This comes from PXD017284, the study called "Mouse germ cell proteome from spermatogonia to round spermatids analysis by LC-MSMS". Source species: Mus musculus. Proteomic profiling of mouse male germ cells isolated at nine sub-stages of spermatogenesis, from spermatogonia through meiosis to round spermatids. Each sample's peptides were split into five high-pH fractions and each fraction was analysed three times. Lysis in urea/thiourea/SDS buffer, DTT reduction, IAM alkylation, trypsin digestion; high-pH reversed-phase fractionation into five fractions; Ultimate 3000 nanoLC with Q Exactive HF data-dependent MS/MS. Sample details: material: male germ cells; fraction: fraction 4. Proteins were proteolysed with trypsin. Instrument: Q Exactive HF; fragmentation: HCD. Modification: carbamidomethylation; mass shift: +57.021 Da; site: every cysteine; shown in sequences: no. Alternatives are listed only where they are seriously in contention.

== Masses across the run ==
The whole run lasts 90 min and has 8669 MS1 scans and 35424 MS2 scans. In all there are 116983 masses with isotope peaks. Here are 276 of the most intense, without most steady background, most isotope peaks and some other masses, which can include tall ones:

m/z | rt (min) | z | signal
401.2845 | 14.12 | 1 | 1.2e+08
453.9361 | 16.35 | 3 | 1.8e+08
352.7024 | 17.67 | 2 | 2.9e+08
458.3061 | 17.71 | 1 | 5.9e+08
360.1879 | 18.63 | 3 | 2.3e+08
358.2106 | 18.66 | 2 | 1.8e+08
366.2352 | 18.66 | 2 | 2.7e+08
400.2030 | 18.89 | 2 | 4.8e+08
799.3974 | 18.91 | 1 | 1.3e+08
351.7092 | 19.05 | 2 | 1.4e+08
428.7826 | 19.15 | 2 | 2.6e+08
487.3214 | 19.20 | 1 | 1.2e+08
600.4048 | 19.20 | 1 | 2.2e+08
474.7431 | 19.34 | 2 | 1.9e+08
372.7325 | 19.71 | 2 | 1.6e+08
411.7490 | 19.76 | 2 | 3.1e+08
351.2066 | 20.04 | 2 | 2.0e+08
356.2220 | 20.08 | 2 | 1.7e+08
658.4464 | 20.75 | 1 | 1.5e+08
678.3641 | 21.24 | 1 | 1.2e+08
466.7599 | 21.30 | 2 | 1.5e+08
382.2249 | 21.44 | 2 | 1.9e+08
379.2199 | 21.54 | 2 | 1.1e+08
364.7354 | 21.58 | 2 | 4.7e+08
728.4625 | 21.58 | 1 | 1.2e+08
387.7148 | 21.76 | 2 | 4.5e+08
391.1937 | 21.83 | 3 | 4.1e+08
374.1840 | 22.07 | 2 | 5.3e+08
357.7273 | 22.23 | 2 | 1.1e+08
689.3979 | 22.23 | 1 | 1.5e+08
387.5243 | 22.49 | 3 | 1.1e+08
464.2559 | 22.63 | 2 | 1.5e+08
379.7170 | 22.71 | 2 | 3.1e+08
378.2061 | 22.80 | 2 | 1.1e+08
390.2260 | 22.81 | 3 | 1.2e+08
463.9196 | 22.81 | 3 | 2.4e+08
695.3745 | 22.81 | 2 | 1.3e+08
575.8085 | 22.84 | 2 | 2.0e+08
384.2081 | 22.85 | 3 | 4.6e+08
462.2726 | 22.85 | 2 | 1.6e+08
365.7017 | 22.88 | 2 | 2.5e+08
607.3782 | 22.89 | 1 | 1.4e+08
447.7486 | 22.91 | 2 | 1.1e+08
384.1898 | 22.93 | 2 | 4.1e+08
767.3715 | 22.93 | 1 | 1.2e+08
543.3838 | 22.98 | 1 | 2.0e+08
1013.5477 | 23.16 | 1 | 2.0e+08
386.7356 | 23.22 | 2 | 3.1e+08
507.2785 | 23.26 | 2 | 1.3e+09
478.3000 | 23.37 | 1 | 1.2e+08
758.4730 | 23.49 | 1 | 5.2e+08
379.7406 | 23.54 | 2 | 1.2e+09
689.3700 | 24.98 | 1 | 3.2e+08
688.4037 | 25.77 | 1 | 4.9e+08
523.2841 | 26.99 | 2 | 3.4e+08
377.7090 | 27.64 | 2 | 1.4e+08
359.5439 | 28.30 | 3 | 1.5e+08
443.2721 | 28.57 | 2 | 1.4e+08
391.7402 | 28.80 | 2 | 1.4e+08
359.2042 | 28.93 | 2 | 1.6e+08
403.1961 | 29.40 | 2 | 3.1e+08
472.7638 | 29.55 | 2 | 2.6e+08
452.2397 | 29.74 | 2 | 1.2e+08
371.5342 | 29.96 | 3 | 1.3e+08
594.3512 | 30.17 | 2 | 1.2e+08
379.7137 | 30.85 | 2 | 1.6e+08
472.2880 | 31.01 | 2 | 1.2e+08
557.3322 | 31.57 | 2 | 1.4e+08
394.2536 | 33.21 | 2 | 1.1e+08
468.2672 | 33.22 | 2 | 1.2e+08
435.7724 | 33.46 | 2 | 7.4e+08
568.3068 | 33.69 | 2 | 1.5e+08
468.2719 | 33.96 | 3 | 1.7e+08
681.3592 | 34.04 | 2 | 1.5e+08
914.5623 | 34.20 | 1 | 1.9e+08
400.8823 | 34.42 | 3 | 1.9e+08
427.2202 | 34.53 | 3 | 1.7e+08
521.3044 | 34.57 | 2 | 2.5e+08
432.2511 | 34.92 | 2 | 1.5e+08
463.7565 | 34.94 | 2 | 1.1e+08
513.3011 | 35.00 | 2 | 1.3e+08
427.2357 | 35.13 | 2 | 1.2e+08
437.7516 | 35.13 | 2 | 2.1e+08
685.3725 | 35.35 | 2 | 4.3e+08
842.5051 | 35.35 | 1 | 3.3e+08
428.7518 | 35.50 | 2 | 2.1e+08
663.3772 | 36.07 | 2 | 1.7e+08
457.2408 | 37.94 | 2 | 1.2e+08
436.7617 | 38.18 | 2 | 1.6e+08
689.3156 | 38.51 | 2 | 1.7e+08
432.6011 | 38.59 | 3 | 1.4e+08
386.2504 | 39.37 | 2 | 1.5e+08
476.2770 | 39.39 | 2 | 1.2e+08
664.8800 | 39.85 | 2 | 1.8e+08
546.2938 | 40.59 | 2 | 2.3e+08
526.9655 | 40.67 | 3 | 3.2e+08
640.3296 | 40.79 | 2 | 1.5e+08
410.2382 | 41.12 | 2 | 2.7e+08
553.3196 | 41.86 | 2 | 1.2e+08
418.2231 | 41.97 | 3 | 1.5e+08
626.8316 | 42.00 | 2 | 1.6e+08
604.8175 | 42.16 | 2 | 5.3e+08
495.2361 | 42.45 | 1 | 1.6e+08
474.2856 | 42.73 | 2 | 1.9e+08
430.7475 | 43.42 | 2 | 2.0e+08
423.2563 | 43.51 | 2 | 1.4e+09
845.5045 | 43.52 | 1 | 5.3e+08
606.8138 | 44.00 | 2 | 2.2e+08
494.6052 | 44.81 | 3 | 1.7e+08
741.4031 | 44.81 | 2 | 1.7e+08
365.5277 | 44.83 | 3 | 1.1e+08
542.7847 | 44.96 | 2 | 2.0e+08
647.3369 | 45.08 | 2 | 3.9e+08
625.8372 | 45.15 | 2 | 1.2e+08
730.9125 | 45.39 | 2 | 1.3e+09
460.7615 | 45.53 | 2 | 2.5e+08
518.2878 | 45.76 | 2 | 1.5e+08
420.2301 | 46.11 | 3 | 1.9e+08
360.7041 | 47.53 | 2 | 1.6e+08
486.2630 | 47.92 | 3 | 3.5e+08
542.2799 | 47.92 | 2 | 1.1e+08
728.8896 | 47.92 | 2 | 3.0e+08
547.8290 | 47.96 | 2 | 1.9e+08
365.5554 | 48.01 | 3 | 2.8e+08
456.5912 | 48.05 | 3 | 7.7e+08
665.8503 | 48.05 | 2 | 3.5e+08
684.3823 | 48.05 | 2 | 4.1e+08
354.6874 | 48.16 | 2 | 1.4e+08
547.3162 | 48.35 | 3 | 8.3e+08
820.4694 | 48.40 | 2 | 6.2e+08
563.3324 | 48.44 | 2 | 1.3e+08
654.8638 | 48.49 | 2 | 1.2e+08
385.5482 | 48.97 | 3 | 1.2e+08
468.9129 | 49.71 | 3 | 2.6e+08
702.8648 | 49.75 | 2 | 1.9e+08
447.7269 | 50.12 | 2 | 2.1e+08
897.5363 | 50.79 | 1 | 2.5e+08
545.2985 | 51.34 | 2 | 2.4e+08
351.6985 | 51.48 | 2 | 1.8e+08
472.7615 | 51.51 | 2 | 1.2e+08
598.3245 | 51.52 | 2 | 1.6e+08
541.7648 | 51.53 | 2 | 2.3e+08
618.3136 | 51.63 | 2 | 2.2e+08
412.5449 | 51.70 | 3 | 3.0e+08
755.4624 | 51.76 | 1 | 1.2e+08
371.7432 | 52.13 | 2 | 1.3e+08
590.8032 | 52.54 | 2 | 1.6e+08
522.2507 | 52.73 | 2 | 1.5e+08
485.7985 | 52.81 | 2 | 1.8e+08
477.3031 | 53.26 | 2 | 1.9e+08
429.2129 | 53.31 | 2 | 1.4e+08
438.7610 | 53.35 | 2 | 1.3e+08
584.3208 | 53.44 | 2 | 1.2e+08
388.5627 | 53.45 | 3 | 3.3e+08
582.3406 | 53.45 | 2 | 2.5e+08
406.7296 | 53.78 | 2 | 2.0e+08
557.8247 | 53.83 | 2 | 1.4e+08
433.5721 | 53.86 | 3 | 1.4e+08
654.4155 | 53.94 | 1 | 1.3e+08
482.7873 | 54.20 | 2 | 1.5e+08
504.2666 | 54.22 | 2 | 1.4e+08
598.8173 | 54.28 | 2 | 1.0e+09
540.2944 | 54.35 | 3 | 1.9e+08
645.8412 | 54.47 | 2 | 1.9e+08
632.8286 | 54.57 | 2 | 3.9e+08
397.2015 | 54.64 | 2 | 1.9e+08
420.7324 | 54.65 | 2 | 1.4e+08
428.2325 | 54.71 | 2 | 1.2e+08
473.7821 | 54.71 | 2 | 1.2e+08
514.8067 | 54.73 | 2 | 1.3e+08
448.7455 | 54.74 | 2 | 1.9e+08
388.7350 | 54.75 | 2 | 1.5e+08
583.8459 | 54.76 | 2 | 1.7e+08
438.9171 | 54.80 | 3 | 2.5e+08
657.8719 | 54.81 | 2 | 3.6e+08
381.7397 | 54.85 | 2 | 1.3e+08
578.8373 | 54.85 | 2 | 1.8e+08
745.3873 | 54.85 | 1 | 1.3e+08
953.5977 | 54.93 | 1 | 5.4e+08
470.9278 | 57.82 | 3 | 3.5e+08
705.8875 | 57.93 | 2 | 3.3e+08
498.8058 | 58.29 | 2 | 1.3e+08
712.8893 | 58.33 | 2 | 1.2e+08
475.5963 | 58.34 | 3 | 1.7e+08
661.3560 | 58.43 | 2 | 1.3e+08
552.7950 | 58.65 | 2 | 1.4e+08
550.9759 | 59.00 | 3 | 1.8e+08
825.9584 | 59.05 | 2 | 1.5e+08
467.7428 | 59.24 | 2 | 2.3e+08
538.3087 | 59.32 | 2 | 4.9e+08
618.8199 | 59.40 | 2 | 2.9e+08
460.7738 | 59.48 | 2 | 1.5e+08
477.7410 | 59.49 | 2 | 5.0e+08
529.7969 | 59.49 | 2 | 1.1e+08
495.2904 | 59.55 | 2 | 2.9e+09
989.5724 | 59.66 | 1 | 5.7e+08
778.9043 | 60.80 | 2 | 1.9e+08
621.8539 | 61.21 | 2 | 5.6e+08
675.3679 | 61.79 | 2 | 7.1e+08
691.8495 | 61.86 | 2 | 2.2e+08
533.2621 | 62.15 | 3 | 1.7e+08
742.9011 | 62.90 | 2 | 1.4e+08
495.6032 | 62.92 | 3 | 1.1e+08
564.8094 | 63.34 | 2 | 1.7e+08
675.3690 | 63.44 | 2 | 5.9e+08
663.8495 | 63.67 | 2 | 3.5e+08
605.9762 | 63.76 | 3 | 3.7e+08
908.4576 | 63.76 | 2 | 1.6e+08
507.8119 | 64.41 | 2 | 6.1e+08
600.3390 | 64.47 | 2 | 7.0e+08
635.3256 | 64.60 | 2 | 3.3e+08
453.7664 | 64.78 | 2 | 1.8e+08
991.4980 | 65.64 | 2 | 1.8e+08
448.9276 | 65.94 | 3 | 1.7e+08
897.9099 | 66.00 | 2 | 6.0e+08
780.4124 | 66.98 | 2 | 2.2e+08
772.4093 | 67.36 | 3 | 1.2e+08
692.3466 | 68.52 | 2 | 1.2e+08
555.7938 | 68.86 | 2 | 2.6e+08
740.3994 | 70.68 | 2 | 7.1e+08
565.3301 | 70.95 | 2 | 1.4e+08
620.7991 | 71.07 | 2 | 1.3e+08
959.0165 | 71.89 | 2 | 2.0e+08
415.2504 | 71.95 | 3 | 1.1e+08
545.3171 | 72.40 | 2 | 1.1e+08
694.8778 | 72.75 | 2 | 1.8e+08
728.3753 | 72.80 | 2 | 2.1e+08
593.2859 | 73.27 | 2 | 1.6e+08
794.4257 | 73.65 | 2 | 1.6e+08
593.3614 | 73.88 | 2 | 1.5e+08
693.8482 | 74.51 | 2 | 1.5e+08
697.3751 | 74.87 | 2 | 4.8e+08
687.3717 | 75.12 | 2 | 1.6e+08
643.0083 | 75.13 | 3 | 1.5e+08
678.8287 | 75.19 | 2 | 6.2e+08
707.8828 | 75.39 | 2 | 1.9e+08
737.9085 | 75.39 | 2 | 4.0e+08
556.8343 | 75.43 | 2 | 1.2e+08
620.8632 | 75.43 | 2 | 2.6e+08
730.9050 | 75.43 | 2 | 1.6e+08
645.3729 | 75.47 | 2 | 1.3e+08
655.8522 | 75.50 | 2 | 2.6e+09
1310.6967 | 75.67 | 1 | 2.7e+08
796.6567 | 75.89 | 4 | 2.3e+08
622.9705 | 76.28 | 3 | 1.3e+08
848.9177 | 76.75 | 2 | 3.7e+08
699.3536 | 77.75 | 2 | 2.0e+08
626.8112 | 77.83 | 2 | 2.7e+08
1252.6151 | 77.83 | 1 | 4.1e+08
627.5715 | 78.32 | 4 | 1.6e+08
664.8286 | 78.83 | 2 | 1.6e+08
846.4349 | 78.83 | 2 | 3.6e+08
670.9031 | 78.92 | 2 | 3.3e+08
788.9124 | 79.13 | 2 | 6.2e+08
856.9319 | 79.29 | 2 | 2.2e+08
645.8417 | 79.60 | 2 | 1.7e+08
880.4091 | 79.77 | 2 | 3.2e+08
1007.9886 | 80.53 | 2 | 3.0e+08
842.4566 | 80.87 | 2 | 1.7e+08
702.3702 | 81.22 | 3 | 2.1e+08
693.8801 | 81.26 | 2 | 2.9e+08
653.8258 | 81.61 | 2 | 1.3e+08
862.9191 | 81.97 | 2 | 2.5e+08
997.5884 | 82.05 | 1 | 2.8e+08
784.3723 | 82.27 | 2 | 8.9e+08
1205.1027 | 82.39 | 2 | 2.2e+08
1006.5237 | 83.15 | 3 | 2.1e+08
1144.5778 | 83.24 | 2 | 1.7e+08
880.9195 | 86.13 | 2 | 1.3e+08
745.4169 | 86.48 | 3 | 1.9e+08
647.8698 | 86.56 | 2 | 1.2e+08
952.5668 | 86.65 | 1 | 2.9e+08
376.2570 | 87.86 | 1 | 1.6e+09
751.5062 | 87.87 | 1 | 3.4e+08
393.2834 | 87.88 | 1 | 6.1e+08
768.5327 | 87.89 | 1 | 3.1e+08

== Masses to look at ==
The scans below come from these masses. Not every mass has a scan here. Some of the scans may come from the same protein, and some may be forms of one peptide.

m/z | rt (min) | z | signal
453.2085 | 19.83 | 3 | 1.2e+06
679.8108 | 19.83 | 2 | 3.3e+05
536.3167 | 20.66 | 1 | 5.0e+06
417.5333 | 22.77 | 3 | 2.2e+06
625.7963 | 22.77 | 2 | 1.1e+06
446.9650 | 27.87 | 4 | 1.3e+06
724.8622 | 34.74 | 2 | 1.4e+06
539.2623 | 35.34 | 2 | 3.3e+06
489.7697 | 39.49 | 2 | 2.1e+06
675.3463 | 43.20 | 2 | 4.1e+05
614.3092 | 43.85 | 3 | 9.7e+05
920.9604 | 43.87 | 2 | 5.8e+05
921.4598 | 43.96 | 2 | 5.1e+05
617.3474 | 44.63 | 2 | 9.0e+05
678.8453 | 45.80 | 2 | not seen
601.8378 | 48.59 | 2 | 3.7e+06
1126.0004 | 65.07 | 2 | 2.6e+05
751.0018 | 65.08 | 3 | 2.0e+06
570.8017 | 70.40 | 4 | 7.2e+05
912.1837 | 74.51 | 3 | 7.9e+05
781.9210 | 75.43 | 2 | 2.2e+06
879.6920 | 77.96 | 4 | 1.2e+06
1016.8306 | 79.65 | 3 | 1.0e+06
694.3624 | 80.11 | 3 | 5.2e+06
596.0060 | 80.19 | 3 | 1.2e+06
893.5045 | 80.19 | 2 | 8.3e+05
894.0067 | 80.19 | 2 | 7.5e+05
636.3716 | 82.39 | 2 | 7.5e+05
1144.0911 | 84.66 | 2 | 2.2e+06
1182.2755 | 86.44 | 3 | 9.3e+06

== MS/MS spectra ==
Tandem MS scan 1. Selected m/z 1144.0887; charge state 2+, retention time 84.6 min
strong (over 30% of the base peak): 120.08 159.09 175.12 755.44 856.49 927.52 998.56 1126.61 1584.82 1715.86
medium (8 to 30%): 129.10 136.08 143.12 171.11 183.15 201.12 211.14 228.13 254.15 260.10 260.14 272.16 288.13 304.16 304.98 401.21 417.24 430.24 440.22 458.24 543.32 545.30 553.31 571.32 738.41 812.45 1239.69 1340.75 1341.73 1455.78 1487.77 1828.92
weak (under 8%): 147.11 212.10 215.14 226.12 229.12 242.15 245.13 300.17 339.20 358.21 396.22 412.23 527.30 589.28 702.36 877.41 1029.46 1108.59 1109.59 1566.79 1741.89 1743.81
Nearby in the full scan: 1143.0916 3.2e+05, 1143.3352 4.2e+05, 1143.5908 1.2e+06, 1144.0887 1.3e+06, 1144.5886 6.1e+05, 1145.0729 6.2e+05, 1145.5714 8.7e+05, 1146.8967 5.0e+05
Peaks accounted for: 143.12 -> a2 | 159.09 -> Imm-W | 171.11 -> b2 | 175.12 -> y1 | 183.15 -> internal PL-CO | 211.14 -> internal PL | 215.14 -> internal LT | 242.15 -> internal LQ | 245.13 -> internal LM | 254.15 -> b3-H2O | 260.14 -> internal TW-CO | 272.16 -> b3 | 288.13 -> internal TW | 304.16 -> y2 | 339.20 -> internal PLQ | 401.21 -> internal LTW | 417.24 -> y3 | 430.24 -> a4 | 440.22 -> b4-H2O | 458.24 -> b4 | 527.30 -> y4-H2O | 543.32 -> a5 | 545.30 -> y4 | 553.31 -> b5-H2O | 571.32 -> b5 | 702.36 -> b6 | 738.41 -> y6-NH3 | 755.44 -> y6 | 856.49 -> y7 | 927.52 -> y8 | 998.56 -> y9 | 1029.46 -> b9-H2O | 1108.59 -> y10-H2O | 1109.59 -> y10-NH3 | 1126.61 -> y10 | 1239.69 -> y11 | 1340.75 -> y12 | 1455.78 -> y13 | 1566.79 -> y14-H2O | 1584.82 -> y14 | 1715.86 -> y15 | 1741.89 -> b16 | 1828.92 -> y16
Best match: GLTWLMEDTLQAATPLQIER selected as M+1
Estimated probability: 99%

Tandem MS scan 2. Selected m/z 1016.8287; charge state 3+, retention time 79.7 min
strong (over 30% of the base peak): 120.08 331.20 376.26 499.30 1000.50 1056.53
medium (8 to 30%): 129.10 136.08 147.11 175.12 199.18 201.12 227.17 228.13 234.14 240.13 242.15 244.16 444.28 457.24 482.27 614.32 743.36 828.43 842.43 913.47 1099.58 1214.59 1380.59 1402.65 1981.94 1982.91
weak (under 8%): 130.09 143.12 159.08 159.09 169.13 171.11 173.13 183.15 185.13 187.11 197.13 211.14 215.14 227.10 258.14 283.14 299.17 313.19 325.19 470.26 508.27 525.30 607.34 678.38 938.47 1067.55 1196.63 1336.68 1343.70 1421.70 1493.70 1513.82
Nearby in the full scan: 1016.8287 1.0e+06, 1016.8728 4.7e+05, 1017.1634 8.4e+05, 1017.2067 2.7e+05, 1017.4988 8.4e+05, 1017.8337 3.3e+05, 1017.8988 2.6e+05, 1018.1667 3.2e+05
Peaks accounted for: 120.08 -> Imm-F | 136.08 -> Imm-Y | 143.12 -> internal AV-CO | 159.08 -> b2 | 169.13 -> internal PV-CO | 171.11 -> internal AV | 175.12 -> y1 | 185.13 -> internal AI | 187.11 -> internal SV | 197.13 -> internal PV | 228.13 -> internal VQ | 240.13 -> b3-H2O | 258.14 -> b3 | 299.17 -> internal VQA | 313.19 -> internal QAI | 325.19 -> internal PVQ | 457.24 -> b5 | 482.27 -> y4-NH3 | 499.30 -> y4 | 614.32 -> y5 | 743.36 -> y6 | 842.43 -> y7 | 913.47 -> y8 | 1000.50 -> y9 | 1067.55 -> b10 | 1099.58 -> y10 | 1214.59 -> y11 | 1336.68 -> b13 | 1402.65 -> y13 | 1981.94 -> y18
Best match: ASVQAINVFHPATYFGMDVSAVEDPVQR
Estimated probability: 99%

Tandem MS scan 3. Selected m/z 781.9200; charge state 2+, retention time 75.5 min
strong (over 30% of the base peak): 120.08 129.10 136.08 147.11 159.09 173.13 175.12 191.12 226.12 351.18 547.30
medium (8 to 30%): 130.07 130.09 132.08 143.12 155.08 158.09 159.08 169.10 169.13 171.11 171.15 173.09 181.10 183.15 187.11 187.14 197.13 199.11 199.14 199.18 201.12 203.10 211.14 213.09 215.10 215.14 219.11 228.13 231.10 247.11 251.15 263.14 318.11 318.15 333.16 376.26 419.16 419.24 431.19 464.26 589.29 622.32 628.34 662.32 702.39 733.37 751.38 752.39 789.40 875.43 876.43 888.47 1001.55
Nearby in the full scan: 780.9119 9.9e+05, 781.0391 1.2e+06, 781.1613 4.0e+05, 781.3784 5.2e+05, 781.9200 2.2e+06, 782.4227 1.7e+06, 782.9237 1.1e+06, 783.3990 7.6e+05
Peaks accounted for: 120.08 -> Imm-F | 129.10 -> y1-H2O | 130.09 -> y1-NH3 | 147.11 -> y1 | 191.12 -> a2 | 219.11 -> b2 | 431.19 -> b4-H2O | 589.29 -> y5 | 789.40 -> y7 | 888.47 -> y8 | 1001.55 -> y9
Best match: AFETLIVSLGEQQK
Estimated probability: 85%

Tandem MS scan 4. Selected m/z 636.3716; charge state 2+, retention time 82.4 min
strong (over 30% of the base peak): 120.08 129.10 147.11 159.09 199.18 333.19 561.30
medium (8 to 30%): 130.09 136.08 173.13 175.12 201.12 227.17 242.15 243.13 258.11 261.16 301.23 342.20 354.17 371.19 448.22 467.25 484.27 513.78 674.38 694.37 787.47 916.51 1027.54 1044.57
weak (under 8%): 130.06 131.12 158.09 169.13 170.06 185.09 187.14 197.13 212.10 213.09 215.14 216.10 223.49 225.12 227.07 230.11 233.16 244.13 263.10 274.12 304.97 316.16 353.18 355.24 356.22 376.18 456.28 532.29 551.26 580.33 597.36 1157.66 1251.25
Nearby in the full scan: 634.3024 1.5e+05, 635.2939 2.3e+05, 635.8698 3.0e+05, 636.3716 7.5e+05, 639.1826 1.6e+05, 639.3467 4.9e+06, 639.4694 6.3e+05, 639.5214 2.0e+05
Peaks accounted for: 129.10 -> y1-H2O | 130.09 -> y1-NH3 | 147.11 -> y1 | 159.09 -> Imm-W | 199.18 -> a2 | 215.14 -> internal EL-CO | 225.12 -> internal EL-H2O | 227.17 -> b2 | 230.11 -> internal QE-CO | 242.15 -> internal LQ | 243.13 -> internal EL | 258.11 -> internal QE | 316.16 -> y2-NH3 | 333.19 -> y2 | 342.20 -> internal LLD | 353.18 -> internal LQE-H2O | 355.24 -> b3 | 356.22 -> internal ELL | 371.19 -> internal LQE | 448.22 -> y3 | 467.25 -> b4-NH3 | 484.27 -> b4 | 513.78 -> y8-H2O++ | 561.30 -> y4 | 580.33 -> b5-NH3 | 597.36 -> b5 | 674.38 -> y5 | 787.47 -> y6 | 916.51 -> y7 | 1027.54 -> y8-NH3 | 1044.57 -> y8 | 1157.66 -> y9
Best match: LLQELLLDWK selected as M+1
Estimated probability: 99%

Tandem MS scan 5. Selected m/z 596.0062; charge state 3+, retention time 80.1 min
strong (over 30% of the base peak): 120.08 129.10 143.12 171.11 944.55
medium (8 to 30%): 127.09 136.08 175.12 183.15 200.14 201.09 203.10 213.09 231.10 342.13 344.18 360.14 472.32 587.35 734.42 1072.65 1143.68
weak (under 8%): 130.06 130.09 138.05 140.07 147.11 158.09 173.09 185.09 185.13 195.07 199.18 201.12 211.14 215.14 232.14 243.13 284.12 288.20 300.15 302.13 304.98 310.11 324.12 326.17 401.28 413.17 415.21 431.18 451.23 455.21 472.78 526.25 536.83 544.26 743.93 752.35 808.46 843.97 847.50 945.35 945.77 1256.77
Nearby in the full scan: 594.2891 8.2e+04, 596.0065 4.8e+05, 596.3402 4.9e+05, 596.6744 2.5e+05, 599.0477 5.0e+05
Peaks accounted for: 120.08 -> Imm-F | 143.12 -> a2 | 158.09 -> y1-NH3 | 171.11 -> b2 | 173.09 -> internal AE-CO | 175.12 -> y1 | 183.15 -> internal PL-CO | 185.13 -> internal LA | 200.14 -> internal AK | 201.09 -> internal AE | 203.10 -> internal ET-CO | 211.14 -> internal PL | 213.09 -> internal ET-H2O | 215.14 -> internal EL-CO | 231.10 -> internal ET | 243.13 -> internal EL | 284.12 -> internal AET-H2O | 288.20 -> y2 | 300.15 -> b3 | 302.13 -> internal AET | 326.17 -> internal TEL-H2O | 342.13 -> internal ETE-H2O | 344.18 -> internal TEL | 360.14 -> internal ETE | 401.28 -> y3 | 415.21 -> internal TELA | 431.18 -> internal AETE | 472.32 -> y4 | 472.78 -> y8++ | 536.83 -> y9++ | 587.35 -> y5 | 734.42 -> y6 | 743.93 -> y13++ | 808.46 -> y14++ | 843.97 -> y15++ | 847.50 -> y7 | 944.55 -> y8 | 1072.65 -> y9 | 1143.68 -> y10 | 1256.77 -> y11
Best match: VAETELAKPLFDALLR
Estimated probability: 99%

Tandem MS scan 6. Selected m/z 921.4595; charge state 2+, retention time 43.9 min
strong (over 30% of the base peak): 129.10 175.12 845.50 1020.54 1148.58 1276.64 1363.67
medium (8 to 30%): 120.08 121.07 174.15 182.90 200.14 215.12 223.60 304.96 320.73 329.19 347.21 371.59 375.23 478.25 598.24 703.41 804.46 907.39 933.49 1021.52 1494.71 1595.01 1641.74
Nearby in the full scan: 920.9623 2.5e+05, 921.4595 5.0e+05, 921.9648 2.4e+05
Peaks accounted for: 120.08 -> Imm-F | 175.12 -> y1 | 200.14 -> b2 | 329.19 -> b3-H2O | 347.21 -> b3 | 375.23 -> y3 | 478.25 -> b4 | 703.41 -> y6 | 804.46 -> y7 | 933.49 -> y8 | 1020.54 -> y9 | 1148.58 -> y10 | 1276.64 -> y11 | 1363.67 -> y12 | 1494.71 -> y13
Best match: KAFMSQQSETSLQSIR selected as M+1
Estimated probability: 99%

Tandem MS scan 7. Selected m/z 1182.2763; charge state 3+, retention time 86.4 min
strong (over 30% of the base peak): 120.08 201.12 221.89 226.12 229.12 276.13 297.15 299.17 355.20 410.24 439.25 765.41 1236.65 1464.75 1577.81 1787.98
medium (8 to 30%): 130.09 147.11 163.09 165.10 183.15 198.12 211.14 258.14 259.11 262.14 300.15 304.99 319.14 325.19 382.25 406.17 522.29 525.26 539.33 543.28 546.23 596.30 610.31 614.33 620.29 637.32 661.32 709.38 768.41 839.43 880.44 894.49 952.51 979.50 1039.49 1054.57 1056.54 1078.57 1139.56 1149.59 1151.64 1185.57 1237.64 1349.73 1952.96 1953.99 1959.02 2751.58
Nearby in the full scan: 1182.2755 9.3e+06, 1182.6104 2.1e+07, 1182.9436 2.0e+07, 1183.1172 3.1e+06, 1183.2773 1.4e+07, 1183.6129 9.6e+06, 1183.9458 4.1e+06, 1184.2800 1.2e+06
Peaks accounted for: 120.08 -> Imm-F | 130.09 -> y1-NH3 | 147.11 -> y1 | 183.15 -> internal PL-CO | 198.12 -> internal PQ-CO | 201.12 -> a2 | 211.14 -> internal PL | 226.12 -> internal PQ | 229.12 -> b2 | 258.14 -> internal SAV | 262.14 -> y2 | 297.15 -> internal APQ | 300.15 -> b3 | 325.19 -> internal NPL | 410.24 -> internal PQAL | 439.25 -> internal PLLD | 522.29 -> y4 | 525.26 -> b5 | 596.30 -> b6 | 610.31 -> y11-NH3++ | 620.29 -> y5-NH3 | 637.32 -> y5 | 709.38 -> b7 | 765.41 -> y6 | 880.44 -> y7 | 894.49 -> y16++ | 979.50 -> y8 | 1039.49 -> b10 | 1078.57 -> y9 | 1236.65 -> y11 | 1349.73 -> y12 | 1464.75 -> y13 | 1577.81 -> y14 | 1787.98 -> y16 | 1959.02 -> y18
Best match: VEAPQALSENVLFGMGNPLLDISAVVDKDFLDK
Estimated probability: 99%

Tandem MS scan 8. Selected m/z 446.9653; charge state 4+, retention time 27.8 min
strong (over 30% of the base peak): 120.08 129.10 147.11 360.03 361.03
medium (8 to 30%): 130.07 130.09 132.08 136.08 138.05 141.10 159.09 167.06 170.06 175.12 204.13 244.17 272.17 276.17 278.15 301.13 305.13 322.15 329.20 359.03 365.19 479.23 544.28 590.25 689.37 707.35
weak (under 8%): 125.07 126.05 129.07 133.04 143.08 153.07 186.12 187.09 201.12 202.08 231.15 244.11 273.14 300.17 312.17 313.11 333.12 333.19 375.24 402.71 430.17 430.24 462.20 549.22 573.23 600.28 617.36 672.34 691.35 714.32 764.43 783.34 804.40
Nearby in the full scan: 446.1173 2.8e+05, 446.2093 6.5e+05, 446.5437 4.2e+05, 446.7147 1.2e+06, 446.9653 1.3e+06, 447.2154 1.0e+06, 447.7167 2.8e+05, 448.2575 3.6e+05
Peaks accounted for: 120.08 -> Imm-F | 129.10 -> y1-H2O | 130.09 -> y1-NH3 | 136.08 -> Imm-Y | 147.11 -> y1 | 202.08 -> internal GGS | 276.17 -> b2 | 278.15 -> y2 | 333.12 -> internal NSM | 365.19 -> y3 | 375.24 -> b3 | 402.71 -> b6++ | 430.17 -> internal EYH | 462.20 -> y4-NH3 | 479.23 -> y4 | 590.25 -> y5-NH3 | 804.40 -> b6
Best match: FKVEYHAGGSTQNSMK selected as M+1
Estimated probability: 90%

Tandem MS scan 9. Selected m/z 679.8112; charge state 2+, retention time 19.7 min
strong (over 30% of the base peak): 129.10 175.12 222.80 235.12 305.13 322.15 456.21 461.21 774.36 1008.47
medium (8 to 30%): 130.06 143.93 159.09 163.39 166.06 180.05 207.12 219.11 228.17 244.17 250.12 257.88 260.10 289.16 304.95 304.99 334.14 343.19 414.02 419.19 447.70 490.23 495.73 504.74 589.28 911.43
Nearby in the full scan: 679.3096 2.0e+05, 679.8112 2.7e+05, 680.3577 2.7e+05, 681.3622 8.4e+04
Peaks accounted for: 159.09 -> Imm-W | 175.12 -> y1 | 207.12 -> internal PH-CO | 235.12 -> internal PH | 289.16 -> y2 | 322.15 -> a2 | 447.70 -> y7-NH3++ | 456.21 -> y7++ | 504.74 -> y8++ | 589.28 -> y4 | 774.36 -> y6 | 911.43 -> y7 | 1008.47 -> y8
Best match: WYPHGQYHNR selected as M+1
Estimated probability: 99%

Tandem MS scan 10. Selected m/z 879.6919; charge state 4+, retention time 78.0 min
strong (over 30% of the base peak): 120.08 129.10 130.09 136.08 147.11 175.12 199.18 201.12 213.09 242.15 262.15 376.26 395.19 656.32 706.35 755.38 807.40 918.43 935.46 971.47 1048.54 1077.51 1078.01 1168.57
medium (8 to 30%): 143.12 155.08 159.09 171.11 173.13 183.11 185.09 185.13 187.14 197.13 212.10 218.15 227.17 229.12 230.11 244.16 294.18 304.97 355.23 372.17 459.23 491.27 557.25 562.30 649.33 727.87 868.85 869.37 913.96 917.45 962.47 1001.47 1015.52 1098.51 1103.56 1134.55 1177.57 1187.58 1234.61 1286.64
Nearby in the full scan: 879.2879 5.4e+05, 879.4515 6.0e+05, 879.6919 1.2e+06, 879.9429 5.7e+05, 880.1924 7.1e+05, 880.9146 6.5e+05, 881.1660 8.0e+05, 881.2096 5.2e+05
Peaks accounted for: 120.08 -> Imm-F | 129.10 -> y1-H2O | 130.09 -> y1-NH3 | 147.11 -> y1 | 185.09 -> internal DP-CO | 185.13 -> internal LA | 199.18 -> internal LL-CO | 201.12 -> y2-NH3 | 212.10 -> internal QT-H2O | 213.09 -> internal DP | 218.15 -> y2 | 227.17 -> internal LL | 229.12 -> internal DL | 230.11 -> internal QT | 242.15 -> internal LQ | 355.23 -> internal LLQ | 372.17 -> b3 | 459.23 -> y9-H2O++ | 491.27 -> y4 | 557.25 -> b5 | 562.30 -> y5 | 649.33 -> y6 | 656.32 -> b6 | 706.35 -> y7 | 727.87 -> b13++ | 755.38 -> b7 | 807.40 -> y8 | 913.96 -> b16++ | 917.45 -> y9-H2O | 918.43 -> y9-NH3 | 935.46 -> y9 | 962.47 -> b17-H2O++ | 971.47 -> b17++ | 1048.54 -> y10 | 1077.51 -> b19++ | 1078.01 -> b19++ 13C | 1168.57 -> b21-H2O++ | 1177.57 -> b21++
Best match: FSHGQVVSVDELRPFQDPDLSLLQTGSACLAK selected as M+1
Estimated probability: 99%

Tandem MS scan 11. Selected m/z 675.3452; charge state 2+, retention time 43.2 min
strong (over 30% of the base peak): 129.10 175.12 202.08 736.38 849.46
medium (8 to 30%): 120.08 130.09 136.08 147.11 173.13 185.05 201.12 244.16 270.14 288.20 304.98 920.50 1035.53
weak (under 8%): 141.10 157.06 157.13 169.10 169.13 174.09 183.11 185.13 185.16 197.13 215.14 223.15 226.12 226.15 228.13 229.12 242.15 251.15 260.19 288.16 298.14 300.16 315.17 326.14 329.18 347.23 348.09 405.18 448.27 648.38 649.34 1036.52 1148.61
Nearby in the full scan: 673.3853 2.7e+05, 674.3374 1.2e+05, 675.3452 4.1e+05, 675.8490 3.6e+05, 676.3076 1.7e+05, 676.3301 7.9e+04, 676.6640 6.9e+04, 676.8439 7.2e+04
Peaks accounted for: 129.10 -> y1-H2O | 130.09 -> y1-NH3 | 147.11 -> y1 | 157.13 -> internal AL-CO | 173.13 -> internal LS-CO | 174.09 -> a2 | 183.11 -> internal LS-H2O | 185.05 -> b2-NH3 | 185.13 -> internal AL | 201.12 -> internal LS | 202.08 -> b2 | 228.13 -> internal NL | 229.12 -> internal LD | 260.19 -> y2 | 270.14 -> internal LSS-H2O | 288.16 -> internal LSS | 298.14 -> b3-NH3 | 300.16 -> internal LDA | 315.17 -> b3 | 347.23 -> y3 | 448.27 -> y4 | 649.34 -> y6 | 736.38 -> y7 | 849.46 -> y8 | 920.50 -> y9 | 1035.53 -> y10 | 1148.61 -> y11
Best match: SNLDALSSNTSLK
Estimated probability: 99%

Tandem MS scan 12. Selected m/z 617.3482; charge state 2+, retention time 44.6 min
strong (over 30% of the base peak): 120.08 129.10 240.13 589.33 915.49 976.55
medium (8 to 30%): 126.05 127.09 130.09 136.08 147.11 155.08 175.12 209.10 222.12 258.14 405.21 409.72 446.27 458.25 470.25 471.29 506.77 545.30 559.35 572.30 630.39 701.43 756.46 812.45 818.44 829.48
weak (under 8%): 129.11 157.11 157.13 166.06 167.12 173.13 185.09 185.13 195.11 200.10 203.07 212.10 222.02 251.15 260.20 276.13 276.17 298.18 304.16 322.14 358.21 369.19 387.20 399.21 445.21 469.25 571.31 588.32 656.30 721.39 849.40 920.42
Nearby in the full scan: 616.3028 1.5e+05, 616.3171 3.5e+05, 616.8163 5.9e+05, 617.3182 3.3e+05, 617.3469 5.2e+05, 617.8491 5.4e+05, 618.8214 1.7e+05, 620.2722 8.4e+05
Peaks accounted for: 120.08 -> Imm-F | 129.11 -> Imm-R | 157.11 -> y1-H2O | 175.12 -> y1 | 240.13 -> b2-H2O | 258.14 -> b2 | 358.21 -> y3-NH3 | 387.20 -> b3-H2O | 405.21 -> b3 | 446.27 -> y4 | 559.35 -> y5 | 630.39 -> y6 | 701.43 -> y7 | 812.45 -> y8-NH3 | 829.48 -> y8 | 976.55 -> y9
Best match: EKFQAALALSR
Estimated probability: 99%

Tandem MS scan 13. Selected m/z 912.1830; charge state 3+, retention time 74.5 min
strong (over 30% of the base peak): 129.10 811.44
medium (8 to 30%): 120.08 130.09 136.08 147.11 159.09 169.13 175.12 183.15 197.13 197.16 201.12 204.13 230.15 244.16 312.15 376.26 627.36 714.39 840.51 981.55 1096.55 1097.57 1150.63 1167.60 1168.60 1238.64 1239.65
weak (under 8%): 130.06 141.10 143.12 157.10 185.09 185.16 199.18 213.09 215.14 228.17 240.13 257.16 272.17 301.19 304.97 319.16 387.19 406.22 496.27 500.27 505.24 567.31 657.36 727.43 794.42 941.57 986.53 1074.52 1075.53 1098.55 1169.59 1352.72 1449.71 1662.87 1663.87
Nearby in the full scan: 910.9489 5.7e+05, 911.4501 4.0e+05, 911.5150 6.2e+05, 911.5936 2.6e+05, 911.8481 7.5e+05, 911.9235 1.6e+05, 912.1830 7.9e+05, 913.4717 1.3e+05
Peaks accounted for: 175.12 -> y1 | 228.17 -> b2 | 312.15 -> internal PVD | 387.19 -> internal LGDT | 406.22 -> y7++ | 496.27 -> b5-NH3 | 627.36 -> y5 | 714.39 -> y6 | 727.43 -> b7 | 794.42 -> y7-NH3 | 811.44 -> y7 | 840.51 -> b8 | 941.57 -> b9 | 981.55 -> y9 | 1096.55 -> y10 | 1167.60 -> y11 | 1168.60 -> y11 13C | 1238.64 -> y12 | 1239.65 -> y12 13C | 1449.71 -> y14-NH3 | 1662.87 -> y16 | 1663.87 -> y16 13C
Best match: KVLGDTLLTKPVDIAADGLPSPNQLR selected as M+3
Estimated probability: 99%

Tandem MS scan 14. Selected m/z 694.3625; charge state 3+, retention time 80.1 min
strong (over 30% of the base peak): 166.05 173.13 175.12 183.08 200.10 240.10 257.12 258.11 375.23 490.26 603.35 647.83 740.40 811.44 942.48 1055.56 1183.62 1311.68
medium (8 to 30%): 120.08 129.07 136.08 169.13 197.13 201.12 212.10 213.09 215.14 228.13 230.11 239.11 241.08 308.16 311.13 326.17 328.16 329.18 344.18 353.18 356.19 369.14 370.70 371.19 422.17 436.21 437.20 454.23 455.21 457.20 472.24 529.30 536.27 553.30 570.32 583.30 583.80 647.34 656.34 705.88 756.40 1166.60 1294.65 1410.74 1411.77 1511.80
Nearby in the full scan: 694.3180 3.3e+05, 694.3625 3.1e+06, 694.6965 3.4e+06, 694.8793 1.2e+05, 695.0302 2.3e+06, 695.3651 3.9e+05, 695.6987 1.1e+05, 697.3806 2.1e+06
Peaks accounted for: 173.13 -> internal TV-CO | 175.12 -> y1 | 183.08 -> b2-NH3 | 197.13 -> internal IT-H2O | 200.10 -> b2 | 201.12 -> internal TV | 215.14 -> internal IT | 228.13 -> internal VQ | 230.11 -> internal QE-CO | 240.10 -> internal QE-H2O | 257.12 -> internal QQ | 258.11 -> internal QE | 311.13 -> b3-NH3 | 326.17 -> internal EIT-H2O | 328.16 -> b3 | 329.18 -> internal TVQ | 344.18 -> internal EIT | 353.18 -> internal QEI-H2O | 356.19 -> internal VQQ | 370.70 -> y6++ | 371.19 -> internal QEI | 375.23 -> y3 | 457.20 -> b4 | 472.24 -> internal QEIT | 490.26 -> y4 | 583.80 -> y10-NH3++ | 603.35 -> y5 | 647.34 -> y11-H2O++ | 647.83 -> y11-NH3++ | 656.34 -> y11++ | 705.88 -> y12++ | 740.40 -> y6 | 756.40 -> y13++ | 811.44 -> y7 | 942.48 -> y8 | 1055.56 -> y9 | 1166.60 -> y10-NH3 | 1183.62 -> y10 | 1294.65 -> y11-NH3 | 1311.68 -> y11 | 1410.74 -> y12 | 1511.80 -> y13
Best match: AQQEITVQQLMAHLDSIR
Estimated probability: 99%

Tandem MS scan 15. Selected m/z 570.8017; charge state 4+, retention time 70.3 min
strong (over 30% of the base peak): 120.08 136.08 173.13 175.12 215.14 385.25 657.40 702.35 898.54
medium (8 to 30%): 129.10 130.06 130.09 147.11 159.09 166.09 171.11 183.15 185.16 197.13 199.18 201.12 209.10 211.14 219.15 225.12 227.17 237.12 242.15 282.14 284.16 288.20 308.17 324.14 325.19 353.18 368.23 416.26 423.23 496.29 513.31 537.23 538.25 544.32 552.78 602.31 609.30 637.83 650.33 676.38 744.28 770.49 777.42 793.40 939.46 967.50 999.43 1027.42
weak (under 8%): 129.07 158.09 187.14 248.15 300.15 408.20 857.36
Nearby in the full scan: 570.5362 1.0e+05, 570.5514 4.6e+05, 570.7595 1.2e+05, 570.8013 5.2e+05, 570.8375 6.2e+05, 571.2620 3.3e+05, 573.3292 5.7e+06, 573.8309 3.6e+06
Peaks accounted for: 120.08 -> Imm-F | 136.08 -> Imm-Y | 158.09 -> y1-NH3 | 171.11 -> internal GI | 173.13 -> internal VT-CO | 175.12 -> y1 | 183.15 -> internal PL-CO | 201.12 -> internal VT | 209.10 -> b2 | 211.14 -> internal PL | 282.14 -> internal VAE-H2O | 288.20 -> y2 | 300.15 -> internal VAE | 368.23 -> y3-NH3 | 385.25 -> y3 | 408.20 -> b4 | 496.29 -> y4-NH3 | 513.31 -> y4 | 537.23 -> b5 | 552.78 -> b10++ | 602.31 -> b11++ | 637.83 -> b12++ | 650.33 -> b6 | 676.38 -> y5 | 702.35 -> b13++ | 777.42 -> y6 | 793.40 -> b15-H2O++ | 939.46 -> b17-NH3++ | 967.50 -> b9
Best match: HAAQELFGIHVAEVTYQPLR selected as M+1
Estimated probability: 99%

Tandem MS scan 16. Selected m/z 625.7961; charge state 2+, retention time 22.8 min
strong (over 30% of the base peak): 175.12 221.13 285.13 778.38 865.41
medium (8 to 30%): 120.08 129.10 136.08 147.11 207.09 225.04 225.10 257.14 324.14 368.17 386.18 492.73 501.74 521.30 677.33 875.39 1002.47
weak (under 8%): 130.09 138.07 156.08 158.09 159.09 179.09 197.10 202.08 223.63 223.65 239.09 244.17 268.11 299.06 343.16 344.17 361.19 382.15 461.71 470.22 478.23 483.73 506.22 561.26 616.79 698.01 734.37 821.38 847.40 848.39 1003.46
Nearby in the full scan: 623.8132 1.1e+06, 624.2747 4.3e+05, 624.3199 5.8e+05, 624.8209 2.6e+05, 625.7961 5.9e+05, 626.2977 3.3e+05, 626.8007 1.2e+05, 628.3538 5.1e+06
Peaks accounted for: 120.08 -> Imm-F | 158.09 -> y1-NH3 | 159.09 -> Imm-W | 175.12 -> y1 | 197.10 -> internal HS-CO | 207.09 -> internal HS-H2O | 221.13 -> a2 | 225.10 -> internal HS | 257.14 -> internal FH-CO | 285.13 -> internal FH | 344.17 -> y2-NH3 | 361.19 -> y2 | 368.17 -> b3-H2O | 386.18 -> b3 | 492.73 -> y8-H2O++ | 501.74 -> y8++ | 616.79 -> p-H2O++ | 677.33 -> y5 | 778.38 -> y6 | 847.40 -> y7-H2O | 848.39 -> y7-NH3 | 865.41 -> y7 | 1002.47 -> y8
Best match: TFHSTNTTWR
Estimated probability: 99%

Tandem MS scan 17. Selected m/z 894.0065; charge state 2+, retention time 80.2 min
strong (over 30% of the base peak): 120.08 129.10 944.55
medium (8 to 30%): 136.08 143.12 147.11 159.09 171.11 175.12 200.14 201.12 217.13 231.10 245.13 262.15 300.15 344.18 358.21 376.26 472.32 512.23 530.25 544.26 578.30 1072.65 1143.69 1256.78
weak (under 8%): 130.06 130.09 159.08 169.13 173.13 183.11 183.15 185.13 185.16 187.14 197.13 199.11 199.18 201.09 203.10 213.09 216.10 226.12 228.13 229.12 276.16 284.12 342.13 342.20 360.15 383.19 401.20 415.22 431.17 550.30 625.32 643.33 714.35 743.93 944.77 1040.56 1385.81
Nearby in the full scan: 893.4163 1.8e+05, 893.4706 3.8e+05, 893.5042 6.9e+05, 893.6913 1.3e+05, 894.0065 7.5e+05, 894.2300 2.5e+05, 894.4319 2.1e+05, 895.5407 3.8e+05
Peaks accounted for: 120.08 -> Imm-F | 143.12 -> a2 | 171.11 -> b2 | 175.12 -> y1 | 185.13 -> internal LA | 200.14 -> internal AK | 201.09 -> internal AE | 203.10 -> internal ET-CO | 213.09 -> internal ET-H2O | 231.10 -> internal ET | 300.15 -> b3 | 358.21 -> internal PLF | 383.19 -> b4-H2O | 401.20 -> b4 | 431.17 -> internal AETE | 472.32 -> y4 | 512.23 -> b5-H2O | 530.25 -> b5 | 625.32 -> b6-H2O | 643.33 -> b6 | 743.93 -> y13++ | 944.55 -> y8 | 1072.65 -> y9 | 1143.69 -> y10 | 1256.78 -> y11 | 1385.81 -> y12
Best match: VAETELAKPLFDALLR selected as M+1
Estimated probability: 99%

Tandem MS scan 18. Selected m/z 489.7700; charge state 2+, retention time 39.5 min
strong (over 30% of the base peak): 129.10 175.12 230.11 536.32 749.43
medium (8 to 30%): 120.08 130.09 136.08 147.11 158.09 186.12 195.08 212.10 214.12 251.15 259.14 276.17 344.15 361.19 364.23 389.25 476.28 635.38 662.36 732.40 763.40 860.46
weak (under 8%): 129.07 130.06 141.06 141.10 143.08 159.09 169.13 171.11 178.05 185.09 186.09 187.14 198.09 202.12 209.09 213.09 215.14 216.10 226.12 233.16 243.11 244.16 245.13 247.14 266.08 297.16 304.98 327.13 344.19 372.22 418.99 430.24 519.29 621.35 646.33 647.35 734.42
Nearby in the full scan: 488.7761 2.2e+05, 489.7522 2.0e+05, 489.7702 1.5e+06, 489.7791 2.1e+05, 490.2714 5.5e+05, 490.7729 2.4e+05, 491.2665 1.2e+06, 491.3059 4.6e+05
Peaks accounted for: 120.08 -> Imm-F | 158.09 -> y1-NH3 | 175.12 -> y1 | 186.12 -> internal NV-CO | 187.14 -> internal LT-CO | 202.12 -> a2 | 212.10 -> b2-H2O | 213.09 -> b2-NH3 | 214.12 -> internal NV | 215.14 -> internal LT | 230.11 -> b2 | 243.11 -> internal QN | 247.14 -> internal VF | 259.14 -> y2-NH3 | 276.17 -> y2 | 327.13 -> b3-NH3 | 344.15 -> b3 | 361.19 -> internal NVF | 372.22 -> y3-NH3 | 389.25 -> y3 | 430.24 -> y7-H2O++ | 519.29 -> y4-NH3 | 536.32 -> y4 | 635.38 -> y5 | 732.40 -> y6-NH3 | 749.43 -> y6 | 860.46 -> y7-NH3
Best match: TQNVFLTR
Estimated probability: 99%

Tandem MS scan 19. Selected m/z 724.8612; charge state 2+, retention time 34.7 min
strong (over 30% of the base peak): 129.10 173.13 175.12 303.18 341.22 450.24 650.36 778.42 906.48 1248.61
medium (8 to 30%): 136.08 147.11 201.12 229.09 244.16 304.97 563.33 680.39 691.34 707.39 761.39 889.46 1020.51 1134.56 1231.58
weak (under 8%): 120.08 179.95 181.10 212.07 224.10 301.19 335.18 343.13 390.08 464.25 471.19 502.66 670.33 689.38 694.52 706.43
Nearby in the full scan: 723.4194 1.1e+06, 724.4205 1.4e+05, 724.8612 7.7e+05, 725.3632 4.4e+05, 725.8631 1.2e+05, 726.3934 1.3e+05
Peaks accounted for: 120.08 -> Imm-F | 173.13 -> a2 | 175.12 -> y1 | 201.12 -> b2 | 229.09 -> internal NN | 303.18 -> y2 | 343.13 -> internal NNN | 450.24 -> y3 | 471.19 -> internal NNNQ | 563.33 -> y4 | 650.36 -> y5 | 761.39 -> y6-NH3 | 778.42 -> y6 | 906.48 -> y7 | 1020.51 -> y8 | 1134.56 -> y9 | 1231.58 -> y10-NH3 | 1248.61 -> y10
Best match: TVNNNQQSLFQR
Estimated probability: 99%

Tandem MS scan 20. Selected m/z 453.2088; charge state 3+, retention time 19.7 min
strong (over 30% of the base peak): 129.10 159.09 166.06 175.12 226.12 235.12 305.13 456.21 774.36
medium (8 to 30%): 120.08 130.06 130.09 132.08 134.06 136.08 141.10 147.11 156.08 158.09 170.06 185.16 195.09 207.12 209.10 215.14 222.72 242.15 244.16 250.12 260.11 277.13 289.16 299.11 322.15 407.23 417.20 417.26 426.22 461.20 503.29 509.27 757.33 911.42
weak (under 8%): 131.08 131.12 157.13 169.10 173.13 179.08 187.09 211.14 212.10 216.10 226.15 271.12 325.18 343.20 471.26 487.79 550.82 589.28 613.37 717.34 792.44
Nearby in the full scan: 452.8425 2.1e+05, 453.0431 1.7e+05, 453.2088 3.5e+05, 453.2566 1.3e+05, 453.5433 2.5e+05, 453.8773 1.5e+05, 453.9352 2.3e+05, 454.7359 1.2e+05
Peaks accounted for: 136.08 -> Imm-Y | 158.09 -> y1-NH3 | 159.09 -> Imm-W | 175.12 -> y1 | 289.16 -> y2 | 322.15 -> a2 | 426.22 -> y3 | 456.21 -> y7++ | 589.28 -> y4 | 717.34 -> y5 | 757.33 -> y6-NH3 | 774.36 -> y6 | 911.42 -> y7
Best match: WYPHGQYHNR
Estimated probability: 99%

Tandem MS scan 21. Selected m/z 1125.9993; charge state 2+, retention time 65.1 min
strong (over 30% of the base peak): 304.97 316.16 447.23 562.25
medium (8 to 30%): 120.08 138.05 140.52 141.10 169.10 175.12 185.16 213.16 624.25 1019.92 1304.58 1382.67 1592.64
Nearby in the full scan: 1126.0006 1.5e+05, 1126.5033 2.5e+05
Peaks accounted for: 120.08 -> Imm-F | 141.10 -> internal PA-CO | 169.10 -> internal PA | 175.12 -> y1 | 185.16 -> a2 | 213.16 -> b2 | 316.16 -> internal PAF | 447.23 -> y5 | 562.25 -> y6 | 1019.92 -> y19++ | 1592.64 -> y15
Best match: VIPAFMCQAGDFTNHN(+0.98)GTGGR
Estimated probability: 90%

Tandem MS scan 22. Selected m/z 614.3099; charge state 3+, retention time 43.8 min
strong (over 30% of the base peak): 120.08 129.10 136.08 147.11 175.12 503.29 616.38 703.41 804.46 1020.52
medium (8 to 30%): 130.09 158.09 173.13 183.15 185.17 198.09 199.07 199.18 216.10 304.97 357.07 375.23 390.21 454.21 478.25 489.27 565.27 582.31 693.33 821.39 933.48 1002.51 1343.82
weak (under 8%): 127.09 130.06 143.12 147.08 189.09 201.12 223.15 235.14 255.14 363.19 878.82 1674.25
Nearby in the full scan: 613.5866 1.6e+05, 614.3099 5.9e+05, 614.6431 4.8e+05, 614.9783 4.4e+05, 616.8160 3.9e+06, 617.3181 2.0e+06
Peaks accounted for: 120.08 -> Imm-F | 158.09 -> y1-NH3 | 173.13 -> internal SL-CO | 175.12 -> y1 | 189.09 -> internal TS | 198.09 -> internal SQ-H2O | 201.12 -> internal SL | 216.10 -> internal SQ | 375.23 -> y3 | 478.25 -> b4 | 503.29 -> y4 | 565.27 -> b5 | 616.38 -> y5 | 693.33 -> b6 | 703.41 -> y6 | 804.46 -> y7 | 821.39 -> b7 | 933.48 -> y8 | 1002.51 -> y9-H2O | 1020.52 -> y9
Best match: KAFMSQQSETSLQSIR
Estimated probability: 99%

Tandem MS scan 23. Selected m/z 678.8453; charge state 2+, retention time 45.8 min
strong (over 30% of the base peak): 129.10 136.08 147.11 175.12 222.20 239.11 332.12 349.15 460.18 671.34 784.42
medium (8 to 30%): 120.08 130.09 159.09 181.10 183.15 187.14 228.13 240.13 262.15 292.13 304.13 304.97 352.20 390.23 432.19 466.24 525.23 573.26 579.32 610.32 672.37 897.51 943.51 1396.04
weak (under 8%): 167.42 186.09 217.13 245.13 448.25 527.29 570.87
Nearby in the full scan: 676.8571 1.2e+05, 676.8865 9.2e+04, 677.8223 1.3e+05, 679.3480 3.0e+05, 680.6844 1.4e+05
Peaks accounted for: 129.10 -> y1-H2O | 130.09 -> y1-NH3 | 136.08 -> Imm-Y | 147.11 -> y1 | 292.13 -> internal YQ | 304.13 -> a3 | 332.12 -> b3 | 349.15 -> internal GYQ | 390.23 -> y4 | 432.19 -> a4 | 460.18 -> b4 | 527.29 -> y5 | 573.26 -> b5 | 671.34 -> y7 | 784.42 -> y8 | 897.51 -> y9
Best match: (-17.03)-QGYQLIGSHSGVK
Estimated probability: 99%

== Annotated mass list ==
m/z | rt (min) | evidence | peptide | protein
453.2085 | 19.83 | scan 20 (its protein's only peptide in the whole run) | WYPHGQYHNR | Mrpl42 (rests on one peptide)
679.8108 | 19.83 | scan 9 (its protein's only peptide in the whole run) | WYPHGQYHNR selected as M+1 | Mrpl42 (rests on one peptide)
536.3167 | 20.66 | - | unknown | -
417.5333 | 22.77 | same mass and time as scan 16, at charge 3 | TFHSTNTTWR | Lyst
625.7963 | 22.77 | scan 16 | TFHSTNTTWR | Lyst
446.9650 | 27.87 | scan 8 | FKVEYHAGGSTQNSMK selected as M+1 | Adk
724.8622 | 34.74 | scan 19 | TVNNNQQSLFQR | Lyst
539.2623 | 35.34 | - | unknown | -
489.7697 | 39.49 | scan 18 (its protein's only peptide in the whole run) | TQNVFLTR | Nek4 (rests on one peptide)
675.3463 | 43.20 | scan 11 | SNLDALSSNTSLK | Mmgt1
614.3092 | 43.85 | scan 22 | KAFMSQQSETSLQSIR | Lyst
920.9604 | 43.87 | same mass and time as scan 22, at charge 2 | KAFMSQQSETSLQSIR | Lyst
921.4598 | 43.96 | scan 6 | KAFMSQQSETSLQSIR selected as M+1 | Lyst
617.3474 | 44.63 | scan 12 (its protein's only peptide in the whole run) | EKFQAALALSR | Kifbp (rests on one peptide)
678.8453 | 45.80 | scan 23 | (-17.03)-QGYQLIGSHSGVK | Tyw1
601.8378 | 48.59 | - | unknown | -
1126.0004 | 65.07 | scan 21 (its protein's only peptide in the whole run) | VIPAFMCQAGDFTNHN(+0.98)GTGGR | Ppif (rests on one peptide)
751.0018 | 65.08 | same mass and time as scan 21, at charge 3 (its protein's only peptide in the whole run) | VIPAFMCQAGDFTNHN(+0.98)GTGGR | Ppif (rests on one peptide)
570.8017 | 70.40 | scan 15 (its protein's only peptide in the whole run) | HAAQELFGIHVAEVTYQPLR selected as M+1 | Ciao3 (rests on one peptide)
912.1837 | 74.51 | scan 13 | KVLGDTLLTKPVDIAADGLPSPNQLR selected as M+3 | Plcg1
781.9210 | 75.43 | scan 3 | AFETLIVSLGEQQK | Lyst
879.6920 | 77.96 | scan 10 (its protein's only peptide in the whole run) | FSHGQVVSVDELRPFQDPDLSLLQTGSACLAK selected as M+1 | Zgpat (rests on one peptide)
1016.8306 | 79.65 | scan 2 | ASVQAINVFHPATYFGMDVSAVEDPVQR | Lyst
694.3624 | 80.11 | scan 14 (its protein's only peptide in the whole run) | AQQEITVQQLMAHLDSIR | Ccdc90b (rests on one peptide)
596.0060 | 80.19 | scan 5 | VAETELAKPLFDALLR | Lyst
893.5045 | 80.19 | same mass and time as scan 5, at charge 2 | VAETELAKPLFDALLR | Lyst
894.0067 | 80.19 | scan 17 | VAETELAKPLFDALLR selected as M+1 | Lyst
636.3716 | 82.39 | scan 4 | LLQELLLDWK selected as M+1 | Lyst
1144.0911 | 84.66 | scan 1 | GLTWLMEDTLQAATPLQIER selected as M+1 | Plcg1
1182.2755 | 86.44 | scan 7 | VEAPQALSENVLFGMGNPLLDISAVVDKDFLDK | Adk

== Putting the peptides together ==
- Scans 1 and 13: 2 peptides of 1-phosphatidylinositol 4,5-bisphosphate phosphodiesterase gamma-1 (Plcg1, Q62077). These scans cover residues 136-155 and 431-456 of its 1302 residues.
- Scans 2, 3, 4, 5, 6, 16, 17, 19 and 22: 7 peptides of Lysosomal-trafficking regulator (Lyst, P97412). These scans cover residues 819-832, 1082-1097, 1144-1159, 1907-1916, 2851-2862, 3258-3267 and 3357-3384 of its 3788 residues.
- Scans 7 and 8: 2 peptides of Adenosine kinase (Adk, P55264). These scans cover residues 14-46 and 72-87 of its 361 residues.